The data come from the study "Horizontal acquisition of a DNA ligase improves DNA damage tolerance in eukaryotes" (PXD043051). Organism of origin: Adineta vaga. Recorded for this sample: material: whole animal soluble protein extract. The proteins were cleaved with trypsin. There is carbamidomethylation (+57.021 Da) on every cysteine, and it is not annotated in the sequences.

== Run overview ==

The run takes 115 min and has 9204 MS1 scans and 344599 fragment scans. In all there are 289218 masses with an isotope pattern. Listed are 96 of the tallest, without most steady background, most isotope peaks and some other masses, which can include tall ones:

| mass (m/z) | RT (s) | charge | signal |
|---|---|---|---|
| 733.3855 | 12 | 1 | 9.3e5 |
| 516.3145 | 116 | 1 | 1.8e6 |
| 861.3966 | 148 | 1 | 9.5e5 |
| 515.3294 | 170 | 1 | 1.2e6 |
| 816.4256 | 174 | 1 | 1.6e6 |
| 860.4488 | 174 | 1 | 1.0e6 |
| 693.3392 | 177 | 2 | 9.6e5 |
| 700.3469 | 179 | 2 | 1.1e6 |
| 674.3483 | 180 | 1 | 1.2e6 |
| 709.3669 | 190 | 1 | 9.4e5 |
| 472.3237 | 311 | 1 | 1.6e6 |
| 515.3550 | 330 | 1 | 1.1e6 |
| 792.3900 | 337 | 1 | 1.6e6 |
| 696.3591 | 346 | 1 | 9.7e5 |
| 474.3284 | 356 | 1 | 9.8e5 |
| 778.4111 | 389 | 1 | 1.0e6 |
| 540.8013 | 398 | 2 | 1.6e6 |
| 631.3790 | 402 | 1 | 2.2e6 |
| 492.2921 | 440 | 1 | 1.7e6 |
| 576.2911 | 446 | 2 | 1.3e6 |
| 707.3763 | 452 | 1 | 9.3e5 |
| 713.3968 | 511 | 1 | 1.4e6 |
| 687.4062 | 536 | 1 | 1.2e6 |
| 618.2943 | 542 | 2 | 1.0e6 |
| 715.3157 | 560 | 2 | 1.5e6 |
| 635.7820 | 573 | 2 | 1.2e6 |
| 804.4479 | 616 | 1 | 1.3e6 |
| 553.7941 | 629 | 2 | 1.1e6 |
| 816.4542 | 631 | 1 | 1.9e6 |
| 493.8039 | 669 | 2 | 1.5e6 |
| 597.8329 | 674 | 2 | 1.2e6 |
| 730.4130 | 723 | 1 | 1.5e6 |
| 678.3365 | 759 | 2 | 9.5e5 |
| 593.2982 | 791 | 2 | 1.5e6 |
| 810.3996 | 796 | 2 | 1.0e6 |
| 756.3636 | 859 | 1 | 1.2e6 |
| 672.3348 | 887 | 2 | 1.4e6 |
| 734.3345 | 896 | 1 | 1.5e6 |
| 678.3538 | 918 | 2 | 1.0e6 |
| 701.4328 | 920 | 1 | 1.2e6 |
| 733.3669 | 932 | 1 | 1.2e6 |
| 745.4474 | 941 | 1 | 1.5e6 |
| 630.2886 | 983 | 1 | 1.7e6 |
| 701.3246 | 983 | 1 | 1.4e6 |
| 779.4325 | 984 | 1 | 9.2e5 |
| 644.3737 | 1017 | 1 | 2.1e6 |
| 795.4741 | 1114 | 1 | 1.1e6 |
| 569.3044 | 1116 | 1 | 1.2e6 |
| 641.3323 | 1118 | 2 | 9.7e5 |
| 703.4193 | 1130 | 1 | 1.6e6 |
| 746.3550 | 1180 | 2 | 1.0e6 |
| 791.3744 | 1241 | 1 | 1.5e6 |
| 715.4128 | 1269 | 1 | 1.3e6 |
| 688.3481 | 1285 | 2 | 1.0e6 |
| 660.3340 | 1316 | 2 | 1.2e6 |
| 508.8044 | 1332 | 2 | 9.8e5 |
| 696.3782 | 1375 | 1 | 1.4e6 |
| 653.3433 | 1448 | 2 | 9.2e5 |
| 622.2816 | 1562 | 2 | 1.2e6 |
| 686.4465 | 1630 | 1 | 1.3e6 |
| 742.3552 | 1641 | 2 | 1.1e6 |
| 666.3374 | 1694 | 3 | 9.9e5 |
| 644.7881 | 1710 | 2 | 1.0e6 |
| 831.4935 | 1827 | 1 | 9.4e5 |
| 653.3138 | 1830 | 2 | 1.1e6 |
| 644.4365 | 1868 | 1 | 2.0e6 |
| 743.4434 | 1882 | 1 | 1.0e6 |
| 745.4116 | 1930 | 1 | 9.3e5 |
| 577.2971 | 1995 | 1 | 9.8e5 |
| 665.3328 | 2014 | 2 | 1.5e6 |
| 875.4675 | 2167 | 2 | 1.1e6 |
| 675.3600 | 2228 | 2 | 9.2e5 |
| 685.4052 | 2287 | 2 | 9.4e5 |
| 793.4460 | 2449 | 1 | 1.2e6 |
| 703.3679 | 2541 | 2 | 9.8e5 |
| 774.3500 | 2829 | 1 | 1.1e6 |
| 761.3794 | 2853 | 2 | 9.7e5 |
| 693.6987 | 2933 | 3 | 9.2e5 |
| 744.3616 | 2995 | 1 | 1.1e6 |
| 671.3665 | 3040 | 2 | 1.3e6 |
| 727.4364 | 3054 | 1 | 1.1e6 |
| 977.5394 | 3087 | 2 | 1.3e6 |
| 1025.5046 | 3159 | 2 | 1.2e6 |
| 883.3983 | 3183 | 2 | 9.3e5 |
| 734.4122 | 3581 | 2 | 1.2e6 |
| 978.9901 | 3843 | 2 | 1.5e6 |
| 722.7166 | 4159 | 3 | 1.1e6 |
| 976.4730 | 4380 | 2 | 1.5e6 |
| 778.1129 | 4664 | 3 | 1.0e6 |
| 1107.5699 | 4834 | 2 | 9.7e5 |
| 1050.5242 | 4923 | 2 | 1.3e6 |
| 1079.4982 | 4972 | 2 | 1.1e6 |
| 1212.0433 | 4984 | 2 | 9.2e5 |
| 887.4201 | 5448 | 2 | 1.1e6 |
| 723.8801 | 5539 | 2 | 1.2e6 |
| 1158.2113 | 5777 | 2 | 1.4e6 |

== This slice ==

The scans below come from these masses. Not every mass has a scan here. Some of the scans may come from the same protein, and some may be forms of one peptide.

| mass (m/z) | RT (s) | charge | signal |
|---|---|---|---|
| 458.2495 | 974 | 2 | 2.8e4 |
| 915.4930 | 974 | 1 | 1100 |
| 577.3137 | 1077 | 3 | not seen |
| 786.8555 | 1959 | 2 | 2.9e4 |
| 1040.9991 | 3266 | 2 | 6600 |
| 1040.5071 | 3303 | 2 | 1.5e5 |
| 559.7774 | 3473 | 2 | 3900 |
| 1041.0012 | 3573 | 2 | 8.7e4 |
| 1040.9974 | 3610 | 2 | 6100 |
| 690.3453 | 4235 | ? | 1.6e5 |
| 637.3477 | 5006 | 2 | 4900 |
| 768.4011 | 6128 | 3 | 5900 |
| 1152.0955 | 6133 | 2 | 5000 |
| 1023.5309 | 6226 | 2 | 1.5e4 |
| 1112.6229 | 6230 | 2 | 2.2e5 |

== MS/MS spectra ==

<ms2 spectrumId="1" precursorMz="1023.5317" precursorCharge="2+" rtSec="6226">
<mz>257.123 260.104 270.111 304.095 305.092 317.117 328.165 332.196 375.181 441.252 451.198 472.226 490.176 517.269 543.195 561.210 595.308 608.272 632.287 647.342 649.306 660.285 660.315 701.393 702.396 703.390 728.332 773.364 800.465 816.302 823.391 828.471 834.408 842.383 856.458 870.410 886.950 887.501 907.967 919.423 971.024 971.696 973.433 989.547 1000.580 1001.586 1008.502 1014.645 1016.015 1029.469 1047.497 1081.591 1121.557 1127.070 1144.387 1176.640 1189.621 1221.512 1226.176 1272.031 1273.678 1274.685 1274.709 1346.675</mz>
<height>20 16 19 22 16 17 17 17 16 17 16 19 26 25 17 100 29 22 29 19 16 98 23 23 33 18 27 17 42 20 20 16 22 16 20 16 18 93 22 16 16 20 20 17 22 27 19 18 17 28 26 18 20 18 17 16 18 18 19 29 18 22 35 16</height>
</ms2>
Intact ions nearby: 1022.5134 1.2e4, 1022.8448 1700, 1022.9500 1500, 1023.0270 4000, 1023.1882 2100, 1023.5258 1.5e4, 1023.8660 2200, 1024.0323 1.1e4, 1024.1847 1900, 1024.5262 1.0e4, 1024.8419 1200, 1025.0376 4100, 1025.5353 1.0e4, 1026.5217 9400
Candidate: DGMWAVLSWLSVLANIDR
Match confidence: secure
Annotation: 304.10 b3 | 490.18 b4 | 517.27 y4 | 543.20 b5-H2O | 561.21 b5 | 632.29 a6 | 660.29 b6 | 701.39 y6 | 773.36 b7 | 800.47 y7 | 842.38 b8-H2O | 887.50 y8 | 1000.58 y9 | 1001.59 y9 iso1 | 1273.68 y11 | 1274.69 y11 iso1

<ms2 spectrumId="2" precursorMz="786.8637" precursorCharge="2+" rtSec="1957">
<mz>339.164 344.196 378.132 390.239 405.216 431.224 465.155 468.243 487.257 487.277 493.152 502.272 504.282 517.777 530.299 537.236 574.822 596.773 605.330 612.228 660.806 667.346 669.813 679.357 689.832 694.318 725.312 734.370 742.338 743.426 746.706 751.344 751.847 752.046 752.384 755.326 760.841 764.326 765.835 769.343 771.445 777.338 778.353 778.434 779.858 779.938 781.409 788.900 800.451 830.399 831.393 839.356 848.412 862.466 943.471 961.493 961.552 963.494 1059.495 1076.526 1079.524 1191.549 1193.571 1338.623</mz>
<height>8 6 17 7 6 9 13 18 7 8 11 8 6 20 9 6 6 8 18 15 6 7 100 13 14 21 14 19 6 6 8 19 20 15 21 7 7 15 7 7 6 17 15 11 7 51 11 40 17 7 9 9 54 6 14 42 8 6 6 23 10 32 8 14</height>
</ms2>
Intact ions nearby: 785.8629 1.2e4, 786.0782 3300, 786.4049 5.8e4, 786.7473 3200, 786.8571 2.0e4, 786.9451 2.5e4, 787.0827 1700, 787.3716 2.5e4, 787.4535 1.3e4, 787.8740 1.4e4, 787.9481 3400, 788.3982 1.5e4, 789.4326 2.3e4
Candidate: AYFDDLNETNKDK
Match confidence: secure
Annotation: 344.20 int(TNK) | 378.13 int(FDD) | 390.24 y3 | 487.26 y4-NH3 | 504.28 y4 | 605.33 y5 | 612.23 b5 | 660.81 y11-H2O^2 | 669.81 y11^2 | 725.31 b6 | 734.37 y6 | 742.34 y12-H2O^2 | 751.34 y12^2 | 751.85 y12^2 iso1 | 778.35 p-NH3^2 | 830.40 y7-H2O | 831.39 y7-NH3 | 839.36 b7 | 848.41 y7 | 943.47 y8-H2O | 961.49 y8 | 1059.50 y9-NH3 | 1076.53 y9 | 1191.55 y10 | 1338.62 y11

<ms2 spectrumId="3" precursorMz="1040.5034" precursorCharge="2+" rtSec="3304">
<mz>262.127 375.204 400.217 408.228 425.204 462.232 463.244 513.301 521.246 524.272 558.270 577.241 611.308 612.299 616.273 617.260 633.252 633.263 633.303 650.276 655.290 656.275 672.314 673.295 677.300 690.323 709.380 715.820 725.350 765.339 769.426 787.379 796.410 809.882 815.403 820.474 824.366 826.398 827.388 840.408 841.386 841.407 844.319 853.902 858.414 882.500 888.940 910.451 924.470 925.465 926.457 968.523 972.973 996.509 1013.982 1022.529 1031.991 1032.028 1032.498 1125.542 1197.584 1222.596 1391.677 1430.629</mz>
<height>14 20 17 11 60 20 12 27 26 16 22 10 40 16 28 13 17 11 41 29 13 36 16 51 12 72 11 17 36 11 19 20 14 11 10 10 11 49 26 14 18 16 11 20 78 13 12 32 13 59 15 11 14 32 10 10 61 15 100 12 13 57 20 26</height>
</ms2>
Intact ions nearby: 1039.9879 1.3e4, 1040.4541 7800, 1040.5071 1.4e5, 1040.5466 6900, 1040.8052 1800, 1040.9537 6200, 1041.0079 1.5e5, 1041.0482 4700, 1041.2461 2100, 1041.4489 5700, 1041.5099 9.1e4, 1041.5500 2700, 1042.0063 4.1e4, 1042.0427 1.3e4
Candidate: FNISNGGPAPEAVTNSVYDK
Match confidence: secure
Annotation: 375.20 b3 | 425.20 y3 | 462.23 b4 | 524.27 y4 | 558.27 b5-H2O | 611.31 y5 | 612.30 int(PEAVTN) | 616.27 b6-NH3 | 633.30 b6 | 672.31 b7-H2O | 673.30 b7-NH3 | 690.32 b7 | 725.35 y6 | 787.38 b8 | 809.88 y16^2 | 826.40 y7 | 840.41 b9-H2O | 841.39 b9-NH3 | 858.41 b9 | 925.47 y8 | 996.51 y9 | 1031.99 p-NH3^2 | 1032.50 p-NH3^2 iso1 | 1125.54 y10 | 1222.60 y11

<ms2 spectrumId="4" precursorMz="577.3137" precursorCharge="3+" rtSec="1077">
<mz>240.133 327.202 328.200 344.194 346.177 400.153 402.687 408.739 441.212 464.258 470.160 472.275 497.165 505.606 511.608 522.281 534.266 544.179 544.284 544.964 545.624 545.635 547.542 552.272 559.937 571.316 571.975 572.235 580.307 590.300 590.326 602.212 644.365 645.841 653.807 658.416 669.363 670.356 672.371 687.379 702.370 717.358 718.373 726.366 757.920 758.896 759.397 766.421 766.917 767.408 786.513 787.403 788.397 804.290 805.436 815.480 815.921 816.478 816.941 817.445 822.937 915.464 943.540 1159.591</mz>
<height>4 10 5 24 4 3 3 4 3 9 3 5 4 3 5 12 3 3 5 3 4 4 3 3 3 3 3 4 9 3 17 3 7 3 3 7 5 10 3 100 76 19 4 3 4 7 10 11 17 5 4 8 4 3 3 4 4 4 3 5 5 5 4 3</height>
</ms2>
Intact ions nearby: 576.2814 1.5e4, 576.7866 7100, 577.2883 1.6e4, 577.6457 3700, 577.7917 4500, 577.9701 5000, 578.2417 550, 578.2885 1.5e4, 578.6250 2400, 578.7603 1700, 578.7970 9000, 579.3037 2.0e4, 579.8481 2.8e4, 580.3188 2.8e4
Candidate: PTKPFTDQKPGTSGLR
Match confidence: secure
Annotation: 327.20 b3 | 328.20 y3-NH3 | 344.19 y7^2 | 346.18 int(PFT) | 472.28 y9^2 | 522.28 b9^2 | 544.96 y15^3 | 571.32 b5 | 580.31 y11^2 | 590.30 b11-H2O^2 | 590.33 y6 | 669.36 y7-H2O | 670.36 y7-NH3 | 672.37 b6 | 687.38 y7 | 702.37 y13^2 | 717.36 int(PFTDQK) | 766.42 y14^2 | 766.92 y14^2 iso1 | 787.40 b7 | 815.48 y8 | 816.94 y15^2 | 817.45 y15^2 iso1 | 915.46 b8 | 943.54 y9 | 1159.59 y11

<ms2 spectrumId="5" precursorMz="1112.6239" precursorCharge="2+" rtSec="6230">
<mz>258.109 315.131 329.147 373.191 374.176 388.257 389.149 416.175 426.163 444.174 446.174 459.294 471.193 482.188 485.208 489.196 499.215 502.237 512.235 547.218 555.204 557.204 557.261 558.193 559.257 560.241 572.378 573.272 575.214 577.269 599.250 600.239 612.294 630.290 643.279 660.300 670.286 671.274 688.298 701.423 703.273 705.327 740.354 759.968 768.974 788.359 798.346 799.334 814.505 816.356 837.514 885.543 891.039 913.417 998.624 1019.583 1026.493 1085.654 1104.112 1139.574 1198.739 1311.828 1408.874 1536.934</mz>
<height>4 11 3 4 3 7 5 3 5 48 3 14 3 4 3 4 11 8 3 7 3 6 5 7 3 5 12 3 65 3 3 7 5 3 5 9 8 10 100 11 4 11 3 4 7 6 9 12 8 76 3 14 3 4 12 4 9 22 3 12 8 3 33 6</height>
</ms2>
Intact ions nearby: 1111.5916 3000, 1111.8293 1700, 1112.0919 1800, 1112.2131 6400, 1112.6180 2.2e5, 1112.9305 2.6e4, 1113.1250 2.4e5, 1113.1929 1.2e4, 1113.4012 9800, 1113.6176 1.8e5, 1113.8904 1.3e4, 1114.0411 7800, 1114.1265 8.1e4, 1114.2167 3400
Candidate: no reliable match

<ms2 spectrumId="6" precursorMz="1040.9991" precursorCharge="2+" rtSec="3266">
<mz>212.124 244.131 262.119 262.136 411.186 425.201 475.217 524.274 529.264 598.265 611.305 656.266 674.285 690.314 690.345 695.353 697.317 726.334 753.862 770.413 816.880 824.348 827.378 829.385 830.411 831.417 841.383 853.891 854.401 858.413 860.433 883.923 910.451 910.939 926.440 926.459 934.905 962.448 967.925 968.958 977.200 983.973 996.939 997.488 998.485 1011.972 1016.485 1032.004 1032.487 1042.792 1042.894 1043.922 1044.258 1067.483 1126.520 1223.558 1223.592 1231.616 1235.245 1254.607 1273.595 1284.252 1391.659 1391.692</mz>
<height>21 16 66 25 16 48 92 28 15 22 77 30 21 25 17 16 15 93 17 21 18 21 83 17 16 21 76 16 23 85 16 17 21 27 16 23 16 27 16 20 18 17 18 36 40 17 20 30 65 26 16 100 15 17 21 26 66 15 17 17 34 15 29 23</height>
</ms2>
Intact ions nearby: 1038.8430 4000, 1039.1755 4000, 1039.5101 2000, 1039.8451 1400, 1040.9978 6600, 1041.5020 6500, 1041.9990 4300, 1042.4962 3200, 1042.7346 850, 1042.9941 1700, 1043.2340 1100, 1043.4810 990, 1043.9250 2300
Compared with scan 3, the neutral mass is about 0.99 Da heavier. Recurring here: scan 3's b7, b9, y3, y4 and y5. Shifted by that mass: that scan's y6 to 726.33, y7 to 827.38, y8 to 926.44, y9 to 997.49, y10 to 1126.52.
Candidate: FNISNGGPAPEAVTN(deam)SVYDK
Match confidence: secure
Annotation: 244.13 y2-H2O | 262.12 b2 | 262.14 y2 | 425.20 y3 | 524.27 y4 | 611.31 y5 | 690.31 b7 | 726.33 y6 | 827.38 y7 | 830.41 a9 | 841.38 b9-NH3 | 853.89 y17^2 | 858.41 b9 | 910.45 y18^2 | 926.44 y8 | 997.49 y9 | 998.49 y9 iso1 | 1032.00 p-H2O^2 | 1032.49 p-NH3^2 | 1067.48 b11-NH3 | 1126.52 y10 | 1223.59 y11 | 1254.61 b13 | 1391.66 y13

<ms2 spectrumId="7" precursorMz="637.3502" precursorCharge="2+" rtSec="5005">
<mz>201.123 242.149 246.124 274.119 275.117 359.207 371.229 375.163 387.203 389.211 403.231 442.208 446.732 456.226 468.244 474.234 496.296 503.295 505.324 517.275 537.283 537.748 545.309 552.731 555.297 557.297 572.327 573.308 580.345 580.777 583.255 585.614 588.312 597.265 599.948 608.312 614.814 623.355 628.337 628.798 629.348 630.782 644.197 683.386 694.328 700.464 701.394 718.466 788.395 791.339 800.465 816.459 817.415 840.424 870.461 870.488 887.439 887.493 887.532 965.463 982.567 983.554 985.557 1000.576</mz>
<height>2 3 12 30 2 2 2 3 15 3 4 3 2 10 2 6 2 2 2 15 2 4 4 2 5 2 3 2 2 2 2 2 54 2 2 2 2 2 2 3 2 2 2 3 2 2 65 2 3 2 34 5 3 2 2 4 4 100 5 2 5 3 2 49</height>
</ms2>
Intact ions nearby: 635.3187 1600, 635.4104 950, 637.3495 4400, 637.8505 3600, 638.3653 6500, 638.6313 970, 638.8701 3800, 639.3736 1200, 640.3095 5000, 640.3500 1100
Relative to scan 1, this peptide measures about 772.36 Da lighter. Shared peaks include that scan's y4, y6, y7, y8 and y9.
Candidate: SWLSVLANIDR
Match confidence: secure
Annotation: 201.12 int(LS) | 246.12 a2 | 274.12 b2 | 359.21 a3 | 371.23 int(SVLA) | 387.20 b3 | 403.23 y3 | 456.23 b4-H2O | 474.23 b4 | 517.28 y4 | 545.31 a5 | 555.30 b5-H2O | 573.31 b5 | 588.31 y5 | 628.34 p-H2O^2 | 683.39 y6-H2O | 701.39 y6 | 800.47 y7 | 870.46 y8-NH3 | 887.49 y8 | 982.57 y9-H2O | 983.55 y9-NH3 | 1000.58 y9

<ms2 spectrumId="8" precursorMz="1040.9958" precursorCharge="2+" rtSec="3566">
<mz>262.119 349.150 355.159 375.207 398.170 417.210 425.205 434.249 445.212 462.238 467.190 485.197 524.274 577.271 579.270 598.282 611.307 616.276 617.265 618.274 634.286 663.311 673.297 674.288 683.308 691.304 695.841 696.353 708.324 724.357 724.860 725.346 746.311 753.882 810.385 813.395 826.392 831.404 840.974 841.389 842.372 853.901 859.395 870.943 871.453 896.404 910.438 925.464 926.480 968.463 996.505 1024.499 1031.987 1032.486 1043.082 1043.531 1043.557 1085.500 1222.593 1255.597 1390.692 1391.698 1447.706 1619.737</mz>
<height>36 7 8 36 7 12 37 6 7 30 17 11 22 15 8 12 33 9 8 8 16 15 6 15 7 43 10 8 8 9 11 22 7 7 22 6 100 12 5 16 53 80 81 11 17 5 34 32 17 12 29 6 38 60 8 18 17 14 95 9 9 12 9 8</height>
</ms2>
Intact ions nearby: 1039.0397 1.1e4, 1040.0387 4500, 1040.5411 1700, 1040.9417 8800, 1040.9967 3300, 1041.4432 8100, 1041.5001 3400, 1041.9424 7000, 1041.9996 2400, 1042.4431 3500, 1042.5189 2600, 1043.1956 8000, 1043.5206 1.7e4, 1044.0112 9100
The same precursor as scan 6, but 5 min later. A modification may sit on another residue here, which would move the fragments between the two sites. The peaks in common include that scan's b2, y3, y4, y5, y17^2 and y18^2.
Candidate: FNISN(deam)GGPAPEAVTNSVYDK
Match confidence: secure
Annotation: 262.12 b2 | 375.21 b3 | 425.21 y3 | 445.21 b4-NH3 | 462.24 b4 | 524.27 y4 | 577.27 b5 | 611.31 y5 | 616.28 b6-H2O | 617.27 b6-NH3 | 634.29 b6 | 663.31 a7 | 673.30 b7-H2O | 674.29 b7-NH3 | 691.30 b7 | 695.84 y13^2 | 708.32 y6-NH3 | 724.36 y14^2 | 724.86 y14^2 iso1 | 725.35 y6 | 810.39 y16^2 | 826.39 y7 | 831.40 a9 | 841.39 b9-H2O | 842.37 b9-NH3 | 853.90 y17^2 | 859.40 b9 | 910.44 y18^2 | 925.46 y8 | 996.51 y9 | 1031.99 p-H2O^2 | 1032.49 p-NH3^2 | 1085.50 b11 | 1222.59 y11 | 1255.60 b13 | 1390.69 y13 | 1391.70 y13 iso1 | 1447.71 y14 | 1619.74 y16

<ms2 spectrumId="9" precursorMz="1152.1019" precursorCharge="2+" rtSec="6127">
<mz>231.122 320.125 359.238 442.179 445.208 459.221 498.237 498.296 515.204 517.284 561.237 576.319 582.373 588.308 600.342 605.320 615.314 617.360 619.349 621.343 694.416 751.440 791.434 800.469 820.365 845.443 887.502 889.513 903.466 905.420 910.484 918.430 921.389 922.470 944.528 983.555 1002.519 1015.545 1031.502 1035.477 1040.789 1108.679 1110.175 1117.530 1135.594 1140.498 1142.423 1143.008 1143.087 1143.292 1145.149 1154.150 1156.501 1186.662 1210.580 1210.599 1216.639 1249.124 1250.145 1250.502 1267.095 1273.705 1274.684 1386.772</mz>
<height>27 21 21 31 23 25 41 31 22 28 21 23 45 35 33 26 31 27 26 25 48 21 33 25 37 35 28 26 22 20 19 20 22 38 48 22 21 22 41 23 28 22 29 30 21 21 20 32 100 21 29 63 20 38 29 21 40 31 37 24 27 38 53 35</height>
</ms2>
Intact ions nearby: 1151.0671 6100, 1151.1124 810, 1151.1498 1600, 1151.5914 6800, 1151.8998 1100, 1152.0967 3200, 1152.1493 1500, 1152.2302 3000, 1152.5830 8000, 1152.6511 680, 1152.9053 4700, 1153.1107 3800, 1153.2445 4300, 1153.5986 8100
Against scan 1, the neutral mass is about 257.14 Da heavier. Recurring here: that scan's y7, y8 and y11. Shifted by that mass: scan 1's b3 to 561.24 (b5 here).
Candidate: EKDGMWAVLSWLSVLANIDR
Match confidence: probable
Annotation: 561.24 b5 | 588.31 y5 | 800.47 y7 | 887.50 y8 | 983.56 y9-NH3 | 1117.53 b10 | 1143.09 p-H2O^2 | 1186.66 y10 | 1273.71 y11 | 1386.77 y12

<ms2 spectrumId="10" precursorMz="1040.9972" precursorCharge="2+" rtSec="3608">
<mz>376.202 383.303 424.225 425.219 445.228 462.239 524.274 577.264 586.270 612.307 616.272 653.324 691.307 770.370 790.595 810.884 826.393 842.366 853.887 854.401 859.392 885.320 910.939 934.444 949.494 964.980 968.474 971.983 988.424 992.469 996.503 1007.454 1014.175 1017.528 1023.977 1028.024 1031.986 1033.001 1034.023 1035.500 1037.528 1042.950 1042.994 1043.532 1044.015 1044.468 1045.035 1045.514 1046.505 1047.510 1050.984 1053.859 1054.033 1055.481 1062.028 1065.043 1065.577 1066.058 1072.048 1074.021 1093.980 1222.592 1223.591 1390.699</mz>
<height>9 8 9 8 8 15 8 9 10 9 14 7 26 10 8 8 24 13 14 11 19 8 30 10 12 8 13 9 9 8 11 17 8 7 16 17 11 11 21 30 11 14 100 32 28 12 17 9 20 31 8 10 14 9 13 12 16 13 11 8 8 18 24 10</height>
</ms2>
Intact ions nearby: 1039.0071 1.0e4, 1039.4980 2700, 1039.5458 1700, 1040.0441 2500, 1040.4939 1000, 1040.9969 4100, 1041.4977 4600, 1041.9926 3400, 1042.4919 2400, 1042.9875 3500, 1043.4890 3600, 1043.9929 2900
The same precursor as scan 8. Shared peaks include that scan's b7, b9, y4, y7, y9, y11, y13 and y17^2.
Candidate: FNISN(deam)GGPAPEAVTNSVYDK
Match confidence: favoured
Also possible: FN(deam)ISNGGPAPEAVTNSVYDK (outside chance)
Annotation (best match): 462.24 b4 | 524.27 y4 | 577.26 b5 | 616.27 b6-H2O | 691.31 b7 | 826.39 y7 | 842.37 b9-NH3 | 853.89 y17^2 | 859.39 b9 | 996.50 y9 | 1031.99 p-H2O^2 | 1222.59 y11 | 1223.59 y11 iso1 | 1390.70 y13

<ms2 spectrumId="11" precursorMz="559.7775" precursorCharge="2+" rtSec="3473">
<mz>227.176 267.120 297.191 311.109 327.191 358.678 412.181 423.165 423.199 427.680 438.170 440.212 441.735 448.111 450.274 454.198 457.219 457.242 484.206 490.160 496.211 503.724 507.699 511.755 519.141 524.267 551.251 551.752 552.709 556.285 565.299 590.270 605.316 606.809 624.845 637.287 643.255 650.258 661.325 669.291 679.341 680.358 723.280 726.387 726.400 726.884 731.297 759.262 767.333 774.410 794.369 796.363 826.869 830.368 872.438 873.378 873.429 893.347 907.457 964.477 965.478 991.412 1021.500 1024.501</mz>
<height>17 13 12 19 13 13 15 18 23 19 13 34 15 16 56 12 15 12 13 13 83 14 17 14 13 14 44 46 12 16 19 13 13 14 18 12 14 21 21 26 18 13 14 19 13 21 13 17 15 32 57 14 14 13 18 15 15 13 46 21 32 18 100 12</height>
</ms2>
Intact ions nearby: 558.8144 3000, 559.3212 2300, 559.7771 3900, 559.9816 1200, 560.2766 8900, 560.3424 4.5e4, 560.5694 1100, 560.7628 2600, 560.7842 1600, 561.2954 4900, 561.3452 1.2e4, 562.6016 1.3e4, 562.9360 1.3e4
Candidate: PGGIDNDFGVK
Match confidence: secure
Annotation: 440.21 b5 | 450.27 y4 | 565.30 y5 | 661.33 y6-H2O | 669.29 b7 | 679.34 y6 | 794.37 y7 | 873.38 b9 | 907.46 y8 | 964.48 y9 | 1021.50 y10

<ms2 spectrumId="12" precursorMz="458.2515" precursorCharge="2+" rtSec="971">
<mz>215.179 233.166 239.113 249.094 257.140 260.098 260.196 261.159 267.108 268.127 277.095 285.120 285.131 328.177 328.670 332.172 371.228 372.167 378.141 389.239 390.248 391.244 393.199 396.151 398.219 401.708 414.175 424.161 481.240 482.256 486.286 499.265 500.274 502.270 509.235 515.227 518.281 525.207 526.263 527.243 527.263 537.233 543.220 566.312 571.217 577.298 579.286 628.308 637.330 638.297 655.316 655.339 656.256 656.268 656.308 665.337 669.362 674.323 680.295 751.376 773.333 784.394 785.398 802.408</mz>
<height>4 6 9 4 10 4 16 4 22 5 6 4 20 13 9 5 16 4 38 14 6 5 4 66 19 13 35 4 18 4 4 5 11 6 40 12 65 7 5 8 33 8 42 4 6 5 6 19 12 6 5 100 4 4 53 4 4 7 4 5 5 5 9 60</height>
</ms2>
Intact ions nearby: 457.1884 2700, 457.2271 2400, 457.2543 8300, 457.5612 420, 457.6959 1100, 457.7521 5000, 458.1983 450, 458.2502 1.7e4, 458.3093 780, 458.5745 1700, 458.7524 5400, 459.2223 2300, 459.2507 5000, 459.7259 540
Candidate: IFHEELK
Match confidence: secure
Annotation: 233.17 a2 | 239.11 int(HE-CO) | 260.20 y2 | 261.16 b2 | 267.11 int(HE) | 328.18 y5^2 | 371.23 y3-H2O | 378.14 int(HEE-H2O) | 389.24 y3 | 393.20 y6-NH3^2 | 396.15 int(HEE) | 398.22 b3 | 401.71 y6^2 | 414.18 int(FHE) | 499.27 a4 | 500.27 y4-H2O | 509.24 int(HEEL) | 518.28 y4 | 527.26 b4 | 543.22 int(FHEE) | 628.31 a5 | 637.33 y5-H2O | 638.30 b5-H2O | 655.34 y5 | 656.31 b5 | 751.38 b6-H2O | 784.39 y6-H2O | 802.41 y6

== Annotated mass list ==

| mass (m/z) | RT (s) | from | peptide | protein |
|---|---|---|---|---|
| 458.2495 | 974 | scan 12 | IFHEELK | phosphoglucomutase (alpha-D-glucose-1,6-bisphosphate-dependent) (A0A816E8N9) |
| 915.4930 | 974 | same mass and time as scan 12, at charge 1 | IFHEELK | phosphoglucomutase (alpha-D-glucose-1,6-bisphosphate-dependent) (A0A816E8N9) |
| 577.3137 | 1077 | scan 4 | PTKPFTDQKPGTSGLR | phosphoglucomutase (alpha-D-glucose-1,6-bisphosphate-dependent) (A0A816E8N9) |
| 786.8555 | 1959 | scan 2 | AYFDDLNETNKDK | phosphoglucomutase (alpha-D-glucose-1,6-bisphosphate-dependent) (A0A816E8N9) |
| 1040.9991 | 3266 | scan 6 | FNISNGGPAPEAVTN(deam)SVYDK | phosphoglucomutase (alpha-D-glucose-1,6-bisphosphate-dependent) (A0A816E8N9) |
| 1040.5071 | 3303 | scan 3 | FNISNGGPAPEAVTNSVYDK | phosphoglucomutase (alpha-D-glucose-1,6-bisphosphate-dependent) (A0A816E8N9) |
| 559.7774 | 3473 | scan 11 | PGGIDNDFGVK | phosphoglucomutase (alpha-D-glucose-1,6-bisphosphate-dependent) (A0A816E8N9) |
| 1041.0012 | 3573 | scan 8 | FNISN(deam)GGPAPEAVTNSVYDK | phosphoglucomutase (alpha-D-glucose-1,6-bisphosphate-dependent) (A0A816E8N9) |
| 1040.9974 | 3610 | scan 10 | FNISN(deam)GGPAPEAVTNSVYDK (site uncertain) | phosphoglucomutase (alpha-D-glucose-1,6-bisphosphate-dependent) (A0A816E8N9) |
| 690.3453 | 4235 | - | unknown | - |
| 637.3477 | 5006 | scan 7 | SWLSVLANIDR | a variant or close relative of phosphoglucomutase (alpha-D-glucose-1,6-bisphosphate-dependent) (A0A816E8N9) |
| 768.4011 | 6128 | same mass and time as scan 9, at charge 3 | EKDGMWAVLSWLSVLANIDR | a variant or close relative of phosphoglucomutase (alpha-D-glucose-1,6-bisphosphate-dependent) (A0A816E8N9) |
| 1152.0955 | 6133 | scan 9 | EKDGMWAVLSWLSVLANIDR | a variant or close relative of phosphoglucomutase (alpha-D-glucose-1,6-bisphosphate-dependent) (A0A816E8N9) |
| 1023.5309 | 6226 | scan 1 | DGMWAVLSWLSVLANIDR | a variant or close relative of phosphoglucomutase (alpha-D-glucose-1,6-bisphosphate-dependent) (A0A816E8N9) |
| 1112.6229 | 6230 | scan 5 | unknown | - |

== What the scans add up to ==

- Scans 1, 2, 3, 4, 6, 7, 8, 9, 10, 11 and 12: 8 peptides of phosphoglucomutase (alpha-D-glucose-1,6-bisphosphate-dependent) (EDS130_LOCUS29819, A0A816E8N9, Adineta ricciae) or of its close relatives.